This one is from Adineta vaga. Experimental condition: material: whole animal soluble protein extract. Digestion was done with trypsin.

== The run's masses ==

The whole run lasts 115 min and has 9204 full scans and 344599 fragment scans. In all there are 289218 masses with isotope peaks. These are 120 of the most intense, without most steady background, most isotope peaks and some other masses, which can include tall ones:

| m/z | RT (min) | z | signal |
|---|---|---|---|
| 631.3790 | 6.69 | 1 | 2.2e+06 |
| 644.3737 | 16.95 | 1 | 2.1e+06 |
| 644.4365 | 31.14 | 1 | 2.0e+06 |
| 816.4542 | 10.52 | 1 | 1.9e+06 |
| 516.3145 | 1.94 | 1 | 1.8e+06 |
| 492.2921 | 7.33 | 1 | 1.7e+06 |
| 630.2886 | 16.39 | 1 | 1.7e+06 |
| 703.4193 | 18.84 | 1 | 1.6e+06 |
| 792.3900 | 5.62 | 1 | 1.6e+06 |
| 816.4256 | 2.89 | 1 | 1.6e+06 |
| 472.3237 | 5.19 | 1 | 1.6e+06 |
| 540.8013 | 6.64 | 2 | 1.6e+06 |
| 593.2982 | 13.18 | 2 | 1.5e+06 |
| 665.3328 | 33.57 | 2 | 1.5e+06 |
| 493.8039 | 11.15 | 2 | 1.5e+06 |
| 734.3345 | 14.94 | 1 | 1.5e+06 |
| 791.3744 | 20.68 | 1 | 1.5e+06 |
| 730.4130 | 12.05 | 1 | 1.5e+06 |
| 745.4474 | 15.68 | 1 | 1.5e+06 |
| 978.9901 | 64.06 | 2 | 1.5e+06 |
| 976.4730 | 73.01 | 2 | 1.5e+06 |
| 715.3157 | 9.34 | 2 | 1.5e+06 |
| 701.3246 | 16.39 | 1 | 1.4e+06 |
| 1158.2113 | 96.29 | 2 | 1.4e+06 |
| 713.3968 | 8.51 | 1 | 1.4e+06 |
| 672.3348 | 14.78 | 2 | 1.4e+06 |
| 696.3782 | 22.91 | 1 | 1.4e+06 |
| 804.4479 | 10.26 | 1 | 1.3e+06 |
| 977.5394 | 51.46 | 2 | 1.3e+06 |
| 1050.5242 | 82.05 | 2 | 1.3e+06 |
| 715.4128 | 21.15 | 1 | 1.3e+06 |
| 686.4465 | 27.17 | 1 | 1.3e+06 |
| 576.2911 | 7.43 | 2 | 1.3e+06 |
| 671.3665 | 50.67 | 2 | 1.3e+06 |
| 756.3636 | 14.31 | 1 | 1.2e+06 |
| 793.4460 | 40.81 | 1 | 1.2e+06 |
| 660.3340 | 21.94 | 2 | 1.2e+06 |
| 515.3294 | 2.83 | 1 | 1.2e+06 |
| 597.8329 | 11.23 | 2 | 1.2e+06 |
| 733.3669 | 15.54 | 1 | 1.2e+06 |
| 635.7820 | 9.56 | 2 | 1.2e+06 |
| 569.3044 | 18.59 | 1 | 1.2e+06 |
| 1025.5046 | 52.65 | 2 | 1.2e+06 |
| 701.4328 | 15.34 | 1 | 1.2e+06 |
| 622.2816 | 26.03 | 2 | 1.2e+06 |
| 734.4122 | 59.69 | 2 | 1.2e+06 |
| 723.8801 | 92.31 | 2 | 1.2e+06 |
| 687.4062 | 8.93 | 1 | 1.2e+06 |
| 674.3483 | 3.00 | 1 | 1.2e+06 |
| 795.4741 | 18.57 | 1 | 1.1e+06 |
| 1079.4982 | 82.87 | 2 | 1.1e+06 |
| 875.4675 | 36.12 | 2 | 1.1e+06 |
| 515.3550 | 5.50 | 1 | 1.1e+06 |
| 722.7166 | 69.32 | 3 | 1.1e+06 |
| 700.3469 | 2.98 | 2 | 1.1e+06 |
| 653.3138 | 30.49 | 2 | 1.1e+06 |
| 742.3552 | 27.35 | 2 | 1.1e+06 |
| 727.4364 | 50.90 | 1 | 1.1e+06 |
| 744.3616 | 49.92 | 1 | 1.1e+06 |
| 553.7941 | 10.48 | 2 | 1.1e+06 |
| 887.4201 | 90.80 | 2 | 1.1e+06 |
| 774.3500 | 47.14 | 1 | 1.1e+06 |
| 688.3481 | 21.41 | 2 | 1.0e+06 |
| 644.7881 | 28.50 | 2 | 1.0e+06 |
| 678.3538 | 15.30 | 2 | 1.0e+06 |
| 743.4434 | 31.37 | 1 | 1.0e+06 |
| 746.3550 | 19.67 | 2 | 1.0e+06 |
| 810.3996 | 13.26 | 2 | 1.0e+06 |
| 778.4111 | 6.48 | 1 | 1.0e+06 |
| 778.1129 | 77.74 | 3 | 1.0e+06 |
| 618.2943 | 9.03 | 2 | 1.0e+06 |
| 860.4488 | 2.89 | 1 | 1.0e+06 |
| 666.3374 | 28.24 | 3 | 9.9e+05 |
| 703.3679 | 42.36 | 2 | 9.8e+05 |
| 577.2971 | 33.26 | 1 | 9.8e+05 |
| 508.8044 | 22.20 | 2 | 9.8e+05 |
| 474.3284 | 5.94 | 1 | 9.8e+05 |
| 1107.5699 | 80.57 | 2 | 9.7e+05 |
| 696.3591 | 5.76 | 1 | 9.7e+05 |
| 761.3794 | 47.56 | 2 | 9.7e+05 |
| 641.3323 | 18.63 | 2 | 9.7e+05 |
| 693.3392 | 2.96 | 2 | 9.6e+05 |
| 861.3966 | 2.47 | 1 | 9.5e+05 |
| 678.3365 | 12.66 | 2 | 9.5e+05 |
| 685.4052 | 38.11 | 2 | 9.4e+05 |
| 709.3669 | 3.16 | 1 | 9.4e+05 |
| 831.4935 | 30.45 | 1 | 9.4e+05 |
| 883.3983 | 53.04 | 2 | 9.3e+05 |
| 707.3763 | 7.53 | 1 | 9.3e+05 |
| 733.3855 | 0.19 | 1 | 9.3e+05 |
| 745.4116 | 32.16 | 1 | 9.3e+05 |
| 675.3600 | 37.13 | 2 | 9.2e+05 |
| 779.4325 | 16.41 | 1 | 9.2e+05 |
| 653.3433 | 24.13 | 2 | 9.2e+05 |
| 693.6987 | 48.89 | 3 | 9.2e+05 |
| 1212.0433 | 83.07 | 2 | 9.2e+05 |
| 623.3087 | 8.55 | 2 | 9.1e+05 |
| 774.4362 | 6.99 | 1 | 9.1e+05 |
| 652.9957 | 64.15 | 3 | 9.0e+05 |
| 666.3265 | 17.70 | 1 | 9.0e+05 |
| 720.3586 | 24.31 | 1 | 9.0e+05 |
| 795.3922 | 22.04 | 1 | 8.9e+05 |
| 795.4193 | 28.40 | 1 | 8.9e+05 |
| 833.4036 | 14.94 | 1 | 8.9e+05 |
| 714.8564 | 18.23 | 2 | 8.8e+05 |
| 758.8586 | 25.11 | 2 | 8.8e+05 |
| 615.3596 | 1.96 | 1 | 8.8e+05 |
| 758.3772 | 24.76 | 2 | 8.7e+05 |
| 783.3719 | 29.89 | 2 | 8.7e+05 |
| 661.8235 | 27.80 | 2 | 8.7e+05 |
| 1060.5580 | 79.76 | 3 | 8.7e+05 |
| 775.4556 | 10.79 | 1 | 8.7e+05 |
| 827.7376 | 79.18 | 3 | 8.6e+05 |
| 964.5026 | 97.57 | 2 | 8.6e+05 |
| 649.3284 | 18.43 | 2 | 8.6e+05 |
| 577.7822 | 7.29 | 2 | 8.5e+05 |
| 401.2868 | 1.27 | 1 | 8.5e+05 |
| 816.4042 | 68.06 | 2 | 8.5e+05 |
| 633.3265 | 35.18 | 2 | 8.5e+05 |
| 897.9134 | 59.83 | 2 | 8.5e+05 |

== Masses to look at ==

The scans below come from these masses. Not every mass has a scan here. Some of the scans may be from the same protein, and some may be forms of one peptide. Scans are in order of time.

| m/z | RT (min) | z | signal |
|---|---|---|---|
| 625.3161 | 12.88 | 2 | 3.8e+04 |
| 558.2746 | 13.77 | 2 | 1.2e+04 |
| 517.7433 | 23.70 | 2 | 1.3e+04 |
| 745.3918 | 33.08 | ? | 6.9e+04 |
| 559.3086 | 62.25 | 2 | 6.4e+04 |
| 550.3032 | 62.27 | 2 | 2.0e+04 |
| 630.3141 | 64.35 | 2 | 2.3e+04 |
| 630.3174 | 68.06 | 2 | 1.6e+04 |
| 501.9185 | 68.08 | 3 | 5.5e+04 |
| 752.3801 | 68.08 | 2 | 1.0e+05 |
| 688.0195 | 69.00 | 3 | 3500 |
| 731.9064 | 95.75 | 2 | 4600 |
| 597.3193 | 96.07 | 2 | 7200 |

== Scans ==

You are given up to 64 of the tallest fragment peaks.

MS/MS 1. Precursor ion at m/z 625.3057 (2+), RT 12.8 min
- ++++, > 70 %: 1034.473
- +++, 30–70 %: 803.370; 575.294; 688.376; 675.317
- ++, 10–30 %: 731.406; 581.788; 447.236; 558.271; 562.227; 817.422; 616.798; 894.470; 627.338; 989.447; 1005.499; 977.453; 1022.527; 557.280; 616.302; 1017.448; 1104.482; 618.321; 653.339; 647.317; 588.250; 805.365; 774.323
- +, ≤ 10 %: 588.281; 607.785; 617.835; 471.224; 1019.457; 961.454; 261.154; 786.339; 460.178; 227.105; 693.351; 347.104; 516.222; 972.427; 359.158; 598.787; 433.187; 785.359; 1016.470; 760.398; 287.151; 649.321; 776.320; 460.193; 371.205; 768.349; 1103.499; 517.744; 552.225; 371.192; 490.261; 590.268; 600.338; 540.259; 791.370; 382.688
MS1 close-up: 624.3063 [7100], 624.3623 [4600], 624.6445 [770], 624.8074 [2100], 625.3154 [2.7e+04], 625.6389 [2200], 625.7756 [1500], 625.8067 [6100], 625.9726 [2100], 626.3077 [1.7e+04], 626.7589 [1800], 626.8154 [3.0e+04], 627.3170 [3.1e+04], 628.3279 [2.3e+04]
Call: SKGC[+57.0215]EIQWNK [almost certain, 99%]
Source protein: Nucleosome assembly protein 1-like 1 (EDS130_LOCUS14280, A0A814G1V0, Adineta ricciae)
Ion assignments:
y(2)+	261.154
y(3)+	447.236
y(4)+	575.294
y(5)+	688.376
y(6)+	817.422
y(7)+	977.453
y(8)+	1034.473
y(8)++	517.744
y(9)++	581.788
b(4)+	433.187
b(5)+	562.227
b(6)+	675.317
b(7)+	803.370
b(8)+	989.447
b(9)+	1103.499
y(4)-H2O+	557.280
y(4)-NH3+	558.271
y(8)-H2O+	1016.470
y(8)-NH3+	1017.448
b(7)-H2O+	785.359
b(7)-NH3+	786.339
b(8)-NH3+	972.427
a(6)+	647.317
a(8)+	961.454
precursor-H2O++	616.302
precursor-NH3++	616.798
int(GC[+57.0215]E)	347.104
int(EIQ)	371.192

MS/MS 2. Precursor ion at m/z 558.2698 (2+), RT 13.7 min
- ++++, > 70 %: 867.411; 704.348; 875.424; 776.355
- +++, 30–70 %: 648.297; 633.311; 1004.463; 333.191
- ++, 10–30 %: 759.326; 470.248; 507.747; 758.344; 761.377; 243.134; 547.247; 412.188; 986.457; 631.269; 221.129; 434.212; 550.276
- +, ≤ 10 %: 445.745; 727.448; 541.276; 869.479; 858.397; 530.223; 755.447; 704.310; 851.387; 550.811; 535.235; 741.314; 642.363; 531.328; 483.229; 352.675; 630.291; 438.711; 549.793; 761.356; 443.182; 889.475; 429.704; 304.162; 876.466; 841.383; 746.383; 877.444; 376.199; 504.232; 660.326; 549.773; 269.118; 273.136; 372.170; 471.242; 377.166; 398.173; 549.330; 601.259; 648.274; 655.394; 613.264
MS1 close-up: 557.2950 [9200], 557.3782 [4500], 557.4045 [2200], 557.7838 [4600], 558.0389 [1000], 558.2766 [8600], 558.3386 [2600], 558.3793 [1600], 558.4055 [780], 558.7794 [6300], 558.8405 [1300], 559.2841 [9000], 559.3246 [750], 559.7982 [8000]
Call: TFYAYHGTR [almost certain, 99%]
Source protein: Poly [ADP-ribose] polymerase (XAT740_LOCUS18265, A0A814P367, Adineta ricciae)
Ion assignments:
y(3)+	333.191
y(4)+	470.248
y(5)+	633.311
y(6)+	704.348
y(6)++	352.675
y(7)+	867.411
y(7)++	434.212
y(8)++	507.747
b(3)+	412.188
b(4)+	483.229
a(2)+	221.129
int(AYH)	372.170
int(YAY)	398.173
int(YAYH)	535.235

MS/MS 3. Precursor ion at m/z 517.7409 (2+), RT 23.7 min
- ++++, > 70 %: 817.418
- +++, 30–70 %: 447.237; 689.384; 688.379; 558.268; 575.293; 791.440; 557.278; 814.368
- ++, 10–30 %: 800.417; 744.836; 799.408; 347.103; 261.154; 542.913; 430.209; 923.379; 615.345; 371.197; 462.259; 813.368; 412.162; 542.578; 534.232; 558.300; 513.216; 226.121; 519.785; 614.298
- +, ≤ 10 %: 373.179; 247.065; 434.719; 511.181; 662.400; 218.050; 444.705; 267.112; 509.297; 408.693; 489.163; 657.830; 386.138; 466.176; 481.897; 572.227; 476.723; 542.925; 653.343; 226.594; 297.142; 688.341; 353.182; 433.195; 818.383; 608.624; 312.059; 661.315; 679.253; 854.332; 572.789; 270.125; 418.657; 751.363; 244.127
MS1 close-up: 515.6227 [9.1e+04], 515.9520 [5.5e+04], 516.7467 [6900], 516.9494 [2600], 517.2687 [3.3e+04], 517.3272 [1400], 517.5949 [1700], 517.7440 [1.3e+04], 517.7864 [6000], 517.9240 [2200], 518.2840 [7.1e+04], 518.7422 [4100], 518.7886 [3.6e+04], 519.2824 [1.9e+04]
Relative to scan 1, the neutral mass is about 215.13 Da lighter. Recurring here: that scan's y(2)+, y(3)+, y(4)+, y(5)+ and y(6)+. Shifted by that mass: that scan's b(5)+ to 347.103 (b(3)+ here).
Call: GC[+57.0215]EIQWNK [highly likely, 95%]
Source protein: Nucleosome assembly protein 1-like 1 (EDS130_LOCUS14280, A0A814G1V0, Adineta ricciae)
Ion assignments:
y(2)+	261.154
y(3)+	447.237
y(4)+	575.293
y(5)+	688.379
y(6)+	817.418
b(3)+	347.103
y(2)-NH3+	244.127
y(3)-NH3+	430.209
y(4)-NH3+	558.268
y(6)-H2O+	799.408

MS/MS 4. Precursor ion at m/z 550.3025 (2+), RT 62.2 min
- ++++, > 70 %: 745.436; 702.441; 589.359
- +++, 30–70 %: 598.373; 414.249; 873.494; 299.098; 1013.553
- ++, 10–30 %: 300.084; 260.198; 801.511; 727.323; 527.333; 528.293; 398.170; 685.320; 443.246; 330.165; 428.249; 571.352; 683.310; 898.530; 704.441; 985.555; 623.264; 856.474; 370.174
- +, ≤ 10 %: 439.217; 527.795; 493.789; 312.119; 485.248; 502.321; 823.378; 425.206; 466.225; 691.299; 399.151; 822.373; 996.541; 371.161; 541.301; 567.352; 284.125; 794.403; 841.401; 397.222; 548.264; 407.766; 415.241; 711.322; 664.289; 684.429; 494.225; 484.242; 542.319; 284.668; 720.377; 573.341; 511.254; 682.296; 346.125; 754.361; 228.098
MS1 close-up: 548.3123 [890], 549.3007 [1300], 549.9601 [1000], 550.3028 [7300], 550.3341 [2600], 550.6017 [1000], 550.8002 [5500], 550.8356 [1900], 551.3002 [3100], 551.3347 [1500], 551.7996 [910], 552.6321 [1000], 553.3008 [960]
Call: NSD[-18.0106]VLSELIK [more likely than not, 65%]; NS[-18.0106]DVLSELIK [less likely, 20%]
Too few site-determining ions to place the modification firmly.
Source protein: Nucleosome assembly protein 1-like 1 (EDS130_LOCUS14280, A0A814G1V0, Adineta ricciae)
Ion assignments (first sequence):
y(2)+	260.198
y(4)+	502.321
y(5)+	589.359
y(6)+	702.441
y(7)+	801.511
y(8)+	898.530
y(9)+	985.555
b(3)+	299.098
b(4)+	398.170
b(5)+	511.254
b(7)+	727.323
y(5)-H2O+	571.352
y(6)-H2O+	684.429
b(5)-NH3+	494.225
b(8)-NH3+	823.378
a(4)+	370.174
precursor-H2O++	541.301
int(SD[-18.0106]V)	284.125
int(LSE)	330.165

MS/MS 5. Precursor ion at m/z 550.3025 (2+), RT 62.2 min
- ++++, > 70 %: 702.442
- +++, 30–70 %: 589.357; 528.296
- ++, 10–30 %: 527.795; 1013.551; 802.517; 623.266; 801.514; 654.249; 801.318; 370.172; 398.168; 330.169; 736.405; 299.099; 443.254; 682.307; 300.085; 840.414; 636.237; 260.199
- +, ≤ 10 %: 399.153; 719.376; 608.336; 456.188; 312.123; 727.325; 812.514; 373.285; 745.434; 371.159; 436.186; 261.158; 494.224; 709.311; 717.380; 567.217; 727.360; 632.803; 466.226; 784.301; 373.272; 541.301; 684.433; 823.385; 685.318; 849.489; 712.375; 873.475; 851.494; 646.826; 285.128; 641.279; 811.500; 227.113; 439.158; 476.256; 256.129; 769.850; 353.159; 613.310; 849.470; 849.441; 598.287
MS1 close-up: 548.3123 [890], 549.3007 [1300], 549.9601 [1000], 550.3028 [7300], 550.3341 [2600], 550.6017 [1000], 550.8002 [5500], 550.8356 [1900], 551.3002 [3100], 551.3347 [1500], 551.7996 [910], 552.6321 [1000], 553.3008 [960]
Call: NS[-18.0106]DVLSELIK [about even, 50%]; NSD[-18.0106]VLSELIK [less likely, 35%]
Too few site-determining ions to place the modification firmly.
Source protein: Nucleosome assembly protein 1-like 1 (EDS130_LOCUS14280, A0A814G1V0, Adineta ricciae)
Ion assignments (first sequence):
y(2)+	260.199
y(3)+	373.285
y(5)+	589.357
y(6)+	702.442
y(7)+	801.514
b(3)+	299.099
b(4)+	398.168
b(6)+	598.287
b(7)+	727.325
b(8)+	840.414
y(6)-H2O+	684.433
b(5)-NH3+	494.224
b(7)-H2O+	709.311
b(8)-NH3+	823.385
a(4)+	370.172
precursor-H2O++	541.301
int(LSE)	330.169
int(LSEL)	443.254

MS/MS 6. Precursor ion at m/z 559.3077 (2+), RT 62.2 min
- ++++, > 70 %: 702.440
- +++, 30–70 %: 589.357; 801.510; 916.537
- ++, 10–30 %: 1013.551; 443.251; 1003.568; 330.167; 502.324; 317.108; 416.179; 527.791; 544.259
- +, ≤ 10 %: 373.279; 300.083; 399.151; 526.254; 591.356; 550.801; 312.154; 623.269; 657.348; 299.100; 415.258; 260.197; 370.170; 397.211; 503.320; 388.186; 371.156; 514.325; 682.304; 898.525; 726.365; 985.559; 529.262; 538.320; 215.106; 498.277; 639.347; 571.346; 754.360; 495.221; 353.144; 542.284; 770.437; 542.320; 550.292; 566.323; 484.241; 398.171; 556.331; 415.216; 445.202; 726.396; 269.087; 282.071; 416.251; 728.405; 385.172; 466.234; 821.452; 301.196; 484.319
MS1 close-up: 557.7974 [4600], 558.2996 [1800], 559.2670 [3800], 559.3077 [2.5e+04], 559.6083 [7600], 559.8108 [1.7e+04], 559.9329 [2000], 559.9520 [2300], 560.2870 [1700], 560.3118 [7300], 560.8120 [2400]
Call: NSDVLSELIK [almost certain, 99%]
Source protein: Nucleosome assembly protein 1-like 1 (EDS130_LOCUS14280, A0A814G1V0, Adineta ricciae)
Ion assignments:
y(2)+	260.197
y(3)+	373.279
y(4)+	502.324
y(5)+	589.357
y(6)+	702.440
y(7)+	801.510
y(8)+	916.537
y(9)+	1003.568
b(3)+	317.108
b(4)+	416.179
b(5)+	529.262
y(4)-H2O+	484.319
y(5)-H2O+	571.346
y(8)-H2O+	898.525
y(9)-H2O+	985.559
b(3)-H2O+	299.100
b(3)-NH3+	300.083
b(4)-H2O+	398.171
b(4)-NH3+	399.151
a(4)+	388.186
precursor-NH3++	550.801
int(LSE-H2O)	312.154
int(LSE)	330.167
int(SDVL)	415.216
int(LSEL)	443.251

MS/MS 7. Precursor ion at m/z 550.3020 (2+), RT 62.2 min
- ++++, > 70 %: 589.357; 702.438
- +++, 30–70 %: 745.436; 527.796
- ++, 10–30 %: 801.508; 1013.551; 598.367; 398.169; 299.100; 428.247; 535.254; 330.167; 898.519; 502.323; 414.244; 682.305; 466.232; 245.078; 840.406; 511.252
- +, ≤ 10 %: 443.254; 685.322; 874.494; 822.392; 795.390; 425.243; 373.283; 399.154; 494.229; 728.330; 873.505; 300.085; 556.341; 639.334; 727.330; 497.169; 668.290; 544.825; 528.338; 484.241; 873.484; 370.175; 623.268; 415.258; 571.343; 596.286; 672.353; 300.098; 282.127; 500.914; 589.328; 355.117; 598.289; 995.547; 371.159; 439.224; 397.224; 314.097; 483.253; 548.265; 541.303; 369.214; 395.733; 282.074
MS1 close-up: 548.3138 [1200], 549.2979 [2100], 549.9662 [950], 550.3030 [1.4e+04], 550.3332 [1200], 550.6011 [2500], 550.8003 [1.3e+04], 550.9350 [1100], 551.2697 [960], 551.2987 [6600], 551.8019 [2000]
Compared with scan 6, this peptide measures about 18.01 Da lighter. The peaks in common include that scan's y(3)+, y(4)+, y(5)+, y(6)+ and y(7)+. Shifted by that mass: that scan's b(3)+ to 299.100, b(4)+ to 398.169, b(5)+ to 511.252, y(8)+ to 898.519.
Call: NSD[-18.0106]VLSELIK [more likely than not, 80%]; NS[-18.0106]DVLSELIK [less likely, 10%]
Too few site-determining ions to place the modification firmly.
Source protein: Nucleosome assembly protein 1-like 1 (EDS130_LOCUS14280, A0A814G1V0, Adineta ricciae)
Ion assignments (first sequence):
y(3)+	373.283
y(4)+	502.323
y(5)+	589.357
y(6)+	702.438
y(7)+	801.508
y(8)+	898.519
b(3)+	299.100
b(4)+	398.169
b(5)+	511.252
b(6)+	598.289
b(7)+	727.330
b(8)+	840.406
y(5)-H2O+	571.343
b(3)-NH3+	282.074
b(5)-NH3+	494.229
b(8)-H2O+	822.392
a(4)+	370.175
precursor-H2O++	541.303
int(LSE)	330.167
int(LSEL)	443.254

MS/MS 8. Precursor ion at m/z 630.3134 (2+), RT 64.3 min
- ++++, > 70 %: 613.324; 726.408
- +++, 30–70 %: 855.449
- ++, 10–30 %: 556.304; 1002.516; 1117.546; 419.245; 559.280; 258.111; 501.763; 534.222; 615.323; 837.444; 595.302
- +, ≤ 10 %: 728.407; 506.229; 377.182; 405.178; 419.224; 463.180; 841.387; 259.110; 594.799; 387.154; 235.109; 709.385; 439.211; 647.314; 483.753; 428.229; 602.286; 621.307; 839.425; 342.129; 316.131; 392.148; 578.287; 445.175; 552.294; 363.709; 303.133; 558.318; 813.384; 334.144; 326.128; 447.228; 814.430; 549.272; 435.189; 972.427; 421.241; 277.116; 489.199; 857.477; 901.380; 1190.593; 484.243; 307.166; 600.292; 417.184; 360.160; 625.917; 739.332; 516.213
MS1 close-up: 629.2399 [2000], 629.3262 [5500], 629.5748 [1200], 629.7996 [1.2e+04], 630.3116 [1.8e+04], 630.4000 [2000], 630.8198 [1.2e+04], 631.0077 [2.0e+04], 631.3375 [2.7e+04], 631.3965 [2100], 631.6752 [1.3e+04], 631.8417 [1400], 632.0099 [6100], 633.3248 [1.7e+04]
Call: AADFEIGHMLR [almost certain, 99%]
Source protein: Nucleosome assembly protein 1-like 1 (EDS130_LOCUS14280, A0A814G1V0, Adineta ricciae)
Ion assignments:
y(3)+	419.245
y(4)+	556.304
y(5)+	613.324
y(5)++	307.166
y(6)+	726.408
y(6)++	363.709
y(7)+	855.449
y(7)++	428.229
y(8)+	1002.516
y(8)++	501.763
y(9)+	1117.546
y(9)++	559.280
y(10)++	594.799
b(3)+	258.111
b(4)+	405.178
b(5)+	534.222
b(6)+	647.314
b(8)+	841.387
b(9)+	972.427
y(6)-NH3+	709.385
y(7)-H2O+	837.444
y(7)-H2O++	419.224
b(5)-H2O+	516.213
a(4)+	377.182
a(5)+	506.229
precursor-H2O++	621.307
int(GHM)	326.128
int(DFE)	392.148
int(IGHM)	439.211
int(FEIG)	447.228
int(ADFE)	463.180

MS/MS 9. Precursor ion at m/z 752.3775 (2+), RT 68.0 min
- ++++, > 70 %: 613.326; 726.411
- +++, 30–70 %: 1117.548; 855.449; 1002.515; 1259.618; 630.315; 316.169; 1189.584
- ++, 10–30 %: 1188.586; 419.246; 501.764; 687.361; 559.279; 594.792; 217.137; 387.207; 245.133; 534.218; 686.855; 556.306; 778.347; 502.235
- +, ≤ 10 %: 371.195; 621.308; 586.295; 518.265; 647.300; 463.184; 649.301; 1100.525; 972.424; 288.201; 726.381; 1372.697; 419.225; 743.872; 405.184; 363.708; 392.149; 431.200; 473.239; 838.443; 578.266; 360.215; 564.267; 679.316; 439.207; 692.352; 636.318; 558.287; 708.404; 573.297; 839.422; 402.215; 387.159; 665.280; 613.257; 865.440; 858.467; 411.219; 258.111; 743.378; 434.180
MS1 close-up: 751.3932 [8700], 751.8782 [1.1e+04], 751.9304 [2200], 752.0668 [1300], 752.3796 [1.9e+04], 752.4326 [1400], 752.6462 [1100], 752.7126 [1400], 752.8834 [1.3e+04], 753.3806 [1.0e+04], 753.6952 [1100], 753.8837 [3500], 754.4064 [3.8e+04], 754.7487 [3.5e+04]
Against scan 8, this peptide measures about 244.13 Da heavier. The peaks in common include that scan's y(6)+, y(6)++, y(7)+, y(8)+, y(8)++, y(9)+, y(9)++ and y(10)++. Shifted by that mass: scan 8's b(3)+ to 502.235 (b(5)+ here), b(4)+ to 649.301 (b(6)+ here), b(5)+ to 778.347 (b(7)+ here).
Call: MLAADFEIGHMLR [almost certain, 99%]
Source protein: Nucleosome assembly protein 1-like 1 (EDS130_LOCUS14280, A0A814G1V0, Adineta ricciae)
Ion assignments:
y(2)+	288.201
y(3)+	419.246
y(4)+	556.306
y(5)+	613.326
y(6)+	726.411
y(6)++	363.708
y(7)+	855.449
y(8)+	1002.515
y(8)++	501.764
y(9)+	1117.548
y(9)++	559.279
y(10)+	1188.586
y(10)++	594.792
y(11)+	1259.618
y(11)++	630.315
y(12)+	1372.697
y(12)++	686.855
b(2)+	245.133
b(3)+	316.169
b(4)+	387.207
b(5)+	502.235
b(6)+	649.301
b(7)+	778.347
y(3)-NH3+	402.215
y(7)-H2O++	419.225
y(9)-NH3+	1100.525
y(11)-H2O++	621.308
a(2)+	217.137
precursor-H2O++	743.378
precursor-NH3++	743.872
int(AAD)	258.111
int(LAAD)	371.195
int(DFE)	392.149
int(ADFE)	463.184
y(12)++ iso1	687.361
y(10)+ iso1	1189.584

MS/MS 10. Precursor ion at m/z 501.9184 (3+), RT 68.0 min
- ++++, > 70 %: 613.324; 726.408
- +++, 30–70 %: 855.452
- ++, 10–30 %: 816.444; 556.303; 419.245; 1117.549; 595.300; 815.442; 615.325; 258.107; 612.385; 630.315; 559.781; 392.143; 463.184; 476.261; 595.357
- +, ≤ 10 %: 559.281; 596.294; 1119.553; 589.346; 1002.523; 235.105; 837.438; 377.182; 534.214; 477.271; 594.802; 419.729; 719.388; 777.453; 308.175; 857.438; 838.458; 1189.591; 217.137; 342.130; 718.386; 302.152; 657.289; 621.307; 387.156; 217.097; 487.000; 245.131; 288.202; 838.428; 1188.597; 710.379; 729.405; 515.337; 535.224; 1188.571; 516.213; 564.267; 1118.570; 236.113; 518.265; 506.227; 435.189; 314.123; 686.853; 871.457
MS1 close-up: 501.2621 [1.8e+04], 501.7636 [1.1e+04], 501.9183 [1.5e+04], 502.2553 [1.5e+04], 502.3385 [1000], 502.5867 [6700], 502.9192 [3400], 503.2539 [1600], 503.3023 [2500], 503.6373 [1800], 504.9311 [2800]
Same neutral mass as scan 9, at another charge and at about the same time. The peaks in common include scan 9's y(7)+, y(8)+, y(9)+, y(9)++, y(10)+, y(10)++, y(11)++ and y(12)++.
Call: MLAADFEIGHMLR [almost certain, 99%]
Source protein: Nucleosome assembly protein 1-like 1 (EDS130_LOCUS14280, A0A814G1V0, Adineta ricciae)
Ion assignments:
y(2)+	288.202
y(3)+	419.245
y(4)+	556.303
y(5)+	613.324
y(6)+	726.408
y(7)+	855.452
y(8)+	1002.523
y(9)+	1117.549
y(9)++	559.281
y(10)+	1188.571
y(10)++	594.802
y(11)++	630.315
y(12)++	686.853
b(2)+	245.131
y(5)-NH3+	596.294
y(7)-H2O+	837.438
y(7)-NH3+	838.428
y(11)-H2O++	621.307
a(2)+	217.137
int(AAD)	258.107
int(IGH)	308.175
int(DFE)	392.143
int(ADFE)	463.184
y(9)++ iso1	559.781

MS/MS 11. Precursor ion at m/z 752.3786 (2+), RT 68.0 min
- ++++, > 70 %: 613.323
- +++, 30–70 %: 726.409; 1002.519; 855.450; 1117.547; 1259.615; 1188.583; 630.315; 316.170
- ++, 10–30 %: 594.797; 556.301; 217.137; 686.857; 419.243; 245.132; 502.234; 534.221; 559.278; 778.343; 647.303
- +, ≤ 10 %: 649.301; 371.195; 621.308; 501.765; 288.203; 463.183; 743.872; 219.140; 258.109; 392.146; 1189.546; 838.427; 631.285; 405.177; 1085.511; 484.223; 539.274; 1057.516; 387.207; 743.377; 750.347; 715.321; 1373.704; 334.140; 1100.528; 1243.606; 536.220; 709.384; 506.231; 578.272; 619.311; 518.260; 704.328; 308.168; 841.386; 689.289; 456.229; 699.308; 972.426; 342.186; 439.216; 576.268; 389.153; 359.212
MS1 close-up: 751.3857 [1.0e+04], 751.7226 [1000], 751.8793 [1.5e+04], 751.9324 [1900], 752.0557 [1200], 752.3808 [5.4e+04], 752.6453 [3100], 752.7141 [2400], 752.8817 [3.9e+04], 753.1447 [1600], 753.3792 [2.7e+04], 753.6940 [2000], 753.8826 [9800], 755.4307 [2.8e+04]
Same precursor as scan 9 and at about the same time. Recurring here: that scan's y(8)++, y(9)+, y(9)++, y(10)+, y(10)++, y(11)+, y(11)++ and y(12)++.
Call: MLAADFEIGHMLR [almost certain, 99%]
Source protein: Nucleosome assembly protein 1-like 1 (EDS130_LOCUS14280, A0A814G1V0, Adineta ricciae)
Ion assignments:
y(2)+	288.203
y(3)+	419.243
y(4)+	556.301
y(5)+	613.323
y(6)+	726.409
y(7)+	855.450
y(8)+	1002.519
y(8)++	501.765
y(9)+	1117.547
y(9)++	559.278
y(10)+	1188.583
y(10)++	594.797
y(11)+	1259.615
y(11)++	630.315
y(12)++	686.857
b(2)+	245.132
b(3)+	316.170
b(4)+	387.207
b(5)+	502.234
b(6)+	649.301
b(7)+	778.343
b(10)+	1085.511
y(4)-NH3+	539.274
y(6)-NH3+	709.384
y(7)-NH3+	838.427
y(9)-NH3+	1100.528
y(11)-H2O++	621.308
b(5)-H2O+	484.223
b(6)-H2O+	631.285
a(2)+	217.137
a(4)+	359.212
a(7)+	750.347
a(10)+	1057.516
precursor-H2O++	743.377
int(AAD)	258.109
int(ADF)	334.140
int(LAAD)	371.195
int(DFE)	392.146
int(AADF)	405.177
int(ADFE)	463.183
precursor-H2O++ iso1	743.872

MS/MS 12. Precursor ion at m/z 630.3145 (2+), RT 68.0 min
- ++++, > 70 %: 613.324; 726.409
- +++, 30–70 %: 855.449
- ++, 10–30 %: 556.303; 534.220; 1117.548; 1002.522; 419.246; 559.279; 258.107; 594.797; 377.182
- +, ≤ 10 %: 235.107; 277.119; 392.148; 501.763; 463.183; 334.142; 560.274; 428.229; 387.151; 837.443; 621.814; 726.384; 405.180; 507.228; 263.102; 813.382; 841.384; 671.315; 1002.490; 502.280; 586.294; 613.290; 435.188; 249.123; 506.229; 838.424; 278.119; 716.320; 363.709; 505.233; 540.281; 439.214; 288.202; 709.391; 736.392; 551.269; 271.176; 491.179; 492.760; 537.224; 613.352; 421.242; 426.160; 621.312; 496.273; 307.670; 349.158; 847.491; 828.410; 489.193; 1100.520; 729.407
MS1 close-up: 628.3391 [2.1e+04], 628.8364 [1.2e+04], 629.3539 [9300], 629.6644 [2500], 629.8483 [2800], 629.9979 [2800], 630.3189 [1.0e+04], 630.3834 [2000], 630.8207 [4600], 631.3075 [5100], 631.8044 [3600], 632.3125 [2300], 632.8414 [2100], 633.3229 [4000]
Same precursor as scan 8, but 4 min later. The peaks in common include that scan's y(6)++, y(7)+, y(7)++, y(8)+, y(8)++, y(9)+, y(9)++ and y(10)++.
Call: AADFEIGHMLR [almost certain, 99%]
Source protein: Nucleosome assembly protein 1-like 1 (EDS130_LOCUS14280, A0A814G1V0, Adineta ricciae)
Ion assignments:
y(2)+	288.202
y(3)+	419.246
y(4)+	556.303
y(5)+	613.324
y(6)+	726.409
y(6)++	363.709
y(7)+	855.449
y(7)++	428.229
y(8)+	1002.522
y(8)++	501.763
y(9)+	1117.548
y(9)++	559.279
y(10)++	594.797
b(3)+	258.107
b(4)+	405.180
b(5)+	534.220
b(8)+	841.384
y(2)-NH3+	271.176
y(6)-NH3+	709.391
y(7)-H2O+	837.443
y(7)-NH3+	838.424
y(8)-H2O++	492.760
y(9)-NH3+	1100.520
a(4)+	377.182
a(5)+	506.229
precursor-H2O++	621.312
int(DF-CO)	235.107
int(FE-CO)	249.123
int(DF)	263.102
int(FE)	277.119
int(ADF)	334.142
int(DFE)	392.148
int(IGHM)	439.214
int(ADFE)	463.183
int(DFEI)	505.233

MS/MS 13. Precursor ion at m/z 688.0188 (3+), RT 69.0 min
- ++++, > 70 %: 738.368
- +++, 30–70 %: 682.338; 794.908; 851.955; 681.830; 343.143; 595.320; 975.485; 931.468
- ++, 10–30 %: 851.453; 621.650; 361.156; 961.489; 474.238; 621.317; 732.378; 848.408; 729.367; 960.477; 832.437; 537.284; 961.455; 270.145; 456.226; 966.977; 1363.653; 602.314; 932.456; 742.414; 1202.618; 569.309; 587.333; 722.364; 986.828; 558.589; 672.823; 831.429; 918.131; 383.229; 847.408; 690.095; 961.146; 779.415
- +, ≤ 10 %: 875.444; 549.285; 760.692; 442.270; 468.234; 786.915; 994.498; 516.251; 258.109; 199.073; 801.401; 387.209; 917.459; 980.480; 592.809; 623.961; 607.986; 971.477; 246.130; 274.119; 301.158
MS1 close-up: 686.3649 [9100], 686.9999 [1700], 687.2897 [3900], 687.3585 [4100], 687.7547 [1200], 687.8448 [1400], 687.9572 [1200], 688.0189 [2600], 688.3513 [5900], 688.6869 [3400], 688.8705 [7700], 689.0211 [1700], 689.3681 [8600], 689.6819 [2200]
Call: VSC[+71.0371]LLLC[+57.0215]EIIDHPDHVK [more likely than not, 70%]
Source protein: Poly [ADP-ribose] polymerase (XAT740_LOCUS18265, A0A814P367, Adineta ricciae), if the peptide is right
Ion assignments:
y(5)+	595.320
y(6)+	732.378
y(7)+	847.408
y(8)+	960.477
y(9)++	537.284
y(10)+	1202.618
y(11)++	681.830
y(12)++	738.368
y(13)++	794.908
y(14)++	851.453
b(3)+	361.156
b(4)+	474.238
y(10)-H2O++	592.809
y(11)-H2O++	672.823
y(12)-H2O++	729.367
b(3)-H2O+	343.143
b(4)-H2O+	456.226
b(5)-H2O+	569.309
b(8)-H2O+	971.477
precursor-NH3+++	682.338
int(LLC[+57.0215])	387.209
int(LLC[+57.0215]E)	516.251
y(14)++ iso1	851.955

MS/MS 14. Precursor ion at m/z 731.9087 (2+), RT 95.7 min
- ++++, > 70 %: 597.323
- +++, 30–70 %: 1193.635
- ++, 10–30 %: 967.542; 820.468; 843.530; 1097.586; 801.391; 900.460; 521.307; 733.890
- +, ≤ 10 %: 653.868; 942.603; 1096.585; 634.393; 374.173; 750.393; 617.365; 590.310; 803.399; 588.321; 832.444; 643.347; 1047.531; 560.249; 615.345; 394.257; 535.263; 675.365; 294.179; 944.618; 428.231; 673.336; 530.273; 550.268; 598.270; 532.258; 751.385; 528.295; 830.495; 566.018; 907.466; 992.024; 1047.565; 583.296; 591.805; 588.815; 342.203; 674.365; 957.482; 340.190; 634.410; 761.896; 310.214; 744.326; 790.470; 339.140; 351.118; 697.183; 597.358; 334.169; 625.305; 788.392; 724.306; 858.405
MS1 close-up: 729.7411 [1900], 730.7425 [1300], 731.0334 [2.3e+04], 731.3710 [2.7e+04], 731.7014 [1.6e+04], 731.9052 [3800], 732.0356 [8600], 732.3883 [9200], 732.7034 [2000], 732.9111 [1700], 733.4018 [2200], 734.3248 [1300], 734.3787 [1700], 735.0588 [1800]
Call: VGIPEFWLQVFK [almost certain, 99%]
Source protein: Nucleosome assembly protein 1-like 1 (EDS130_LOCUS14280, A0A814G1V0, Adineta ricciae)
Ion assignments:
y(2)+	294.179
y(4)+	521.307
y(5)+	634.393
y(6)+	820.468
y(7)+	967.542
y(8)+	1096.585
y(9)+	1193.635
y(9)++	597.323
y(10)++	653.868
b(6)+	643.347
y(5)-NH3+	617.365
y(9)-H2O++	588.321
y(9)-NH3++	588.815
int(IPE)	340.190
int(PEF)	374.173
int(WLQ)	428.231
int(PEFW)	560.249
int(PEFWL)	673.336
int(PEFWLQ)	801.391

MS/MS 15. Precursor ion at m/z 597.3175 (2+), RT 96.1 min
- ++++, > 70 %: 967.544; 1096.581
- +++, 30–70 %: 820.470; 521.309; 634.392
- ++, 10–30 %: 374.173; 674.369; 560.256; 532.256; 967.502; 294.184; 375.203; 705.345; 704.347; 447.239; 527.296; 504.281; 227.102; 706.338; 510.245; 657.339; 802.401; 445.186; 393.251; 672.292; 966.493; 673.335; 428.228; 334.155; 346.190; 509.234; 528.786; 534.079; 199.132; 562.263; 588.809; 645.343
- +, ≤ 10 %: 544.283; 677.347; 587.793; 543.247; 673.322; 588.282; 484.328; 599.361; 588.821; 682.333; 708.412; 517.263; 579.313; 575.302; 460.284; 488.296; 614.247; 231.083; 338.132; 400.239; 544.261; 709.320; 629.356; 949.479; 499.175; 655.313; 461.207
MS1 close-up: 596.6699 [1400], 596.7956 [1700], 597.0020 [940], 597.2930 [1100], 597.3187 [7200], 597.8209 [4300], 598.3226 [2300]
Against scan 14, the neutral mass is about 269.18 Da lighter. Recurring here: scan 14's y(2)+, y(4)+, y(5)+, y(6)+, y(7)+ and y(8)+. Shifted by that mass: that scan's b(6)+ to 374.173 (b(3)+ here).
Call: PEFWLQVFK [almost certain, 99%]
Source protein: Nucleosome assembly protein 1-like 1 (EDS130_LOCUS14280, A0A814G1V0, Adineta ricciae)
Ion assignments:
y(2)+	294.184
y(3)+	393.251
y(4)+	521.309
y(5)+	634.392
y(6)+	820.470
y(7)+	967.544
y(8)+	1096.581
b(2)+	227.102
b(3)+	374.173
b(4)+	560.256
b(5)+	673.335
y(4)-NH3+	504.281
b(5)-H2O+	655.313
a(4)+	532.256
a(5)+	645.343
precursor-NH3++	588.809
int(FW)	334.155
int(QVF)	375.203
int(WLQ)	428.228
int(FWL)	447.239
int(WLQV)	527.296
int(FWLQ)	575.302

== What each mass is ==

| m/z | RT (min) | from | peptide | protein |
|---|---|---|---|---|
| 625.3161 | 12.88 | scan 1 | SKGC[+57.0215]EIQWNK | Nucleosome assembly protein 1-like 1 (A0A814G1V0) |
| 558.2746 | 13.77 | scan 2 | TFYAYHGTR | Poly [ADP-ribose] polymerase (A0A814P367) |
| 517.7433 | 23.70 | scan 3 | GC[+57.0215]EIQWNK | Nucleosome assembly protein 1-like 1 (A0A814G1V0) |
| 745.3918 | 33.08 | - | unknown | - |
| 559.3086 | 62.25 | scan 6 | NSDVLSELIK | Nucleosome assembly protein 1-like 1 (A0A814G1V0) |
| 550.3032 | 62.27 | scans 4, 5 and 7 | NSD[-18.0106]VLSELIK (site uncertain) | Nucleosome assembly protein 1-like 1 (A0A814G1V0) |
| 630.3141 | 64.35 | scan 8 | AADFEIGHMLR | Nucleosome assembly protein 1-like 1 (A0A814G1V0) |
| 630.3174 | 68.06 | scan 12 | AADFEIGHMLR | Nucleosome assembly protein 1-like 1 (A0A814G1V0) |
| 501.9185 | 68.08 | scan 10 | MLAADFEIGHMLR | Nucleosome assembly protein 1-like 1 (A0A814G1V0) |
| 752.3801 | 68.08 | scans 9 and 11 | MLAADFEIGHMLR | Nucleosome assembly protein 1-like 1 (A0A814G1V0) |
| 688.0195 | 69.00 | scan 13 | VSC[+71.0371]LLLC[+57.0215]EIIDHPDHVK (uncertain) | Poly [ADP-ribose] polymerase (A0A814P367), if the peptide is right |
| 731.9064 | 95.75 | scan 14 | VGIPEFWLQVFK | Nucleosome assembly protein 1-like 1 (A0A814G1V0) |
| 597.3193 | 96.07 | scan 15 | PEFWLQVFK | Nucleosome assembly protein 1-like 1 (A0A814G1V0) |

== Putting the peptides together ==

- Scans 1, 3, 4, 5, 6, 7, 8, 9, 10, 11, 12, 14 and 15: 7 peptides of Nucleosome assembly protein 1-like 1 (EDS130_LOCUS14280, A0A814G1V0, Adineta ricciae). These scans cover residues 134-155, 224-233 and 291-303 of its 396 residues.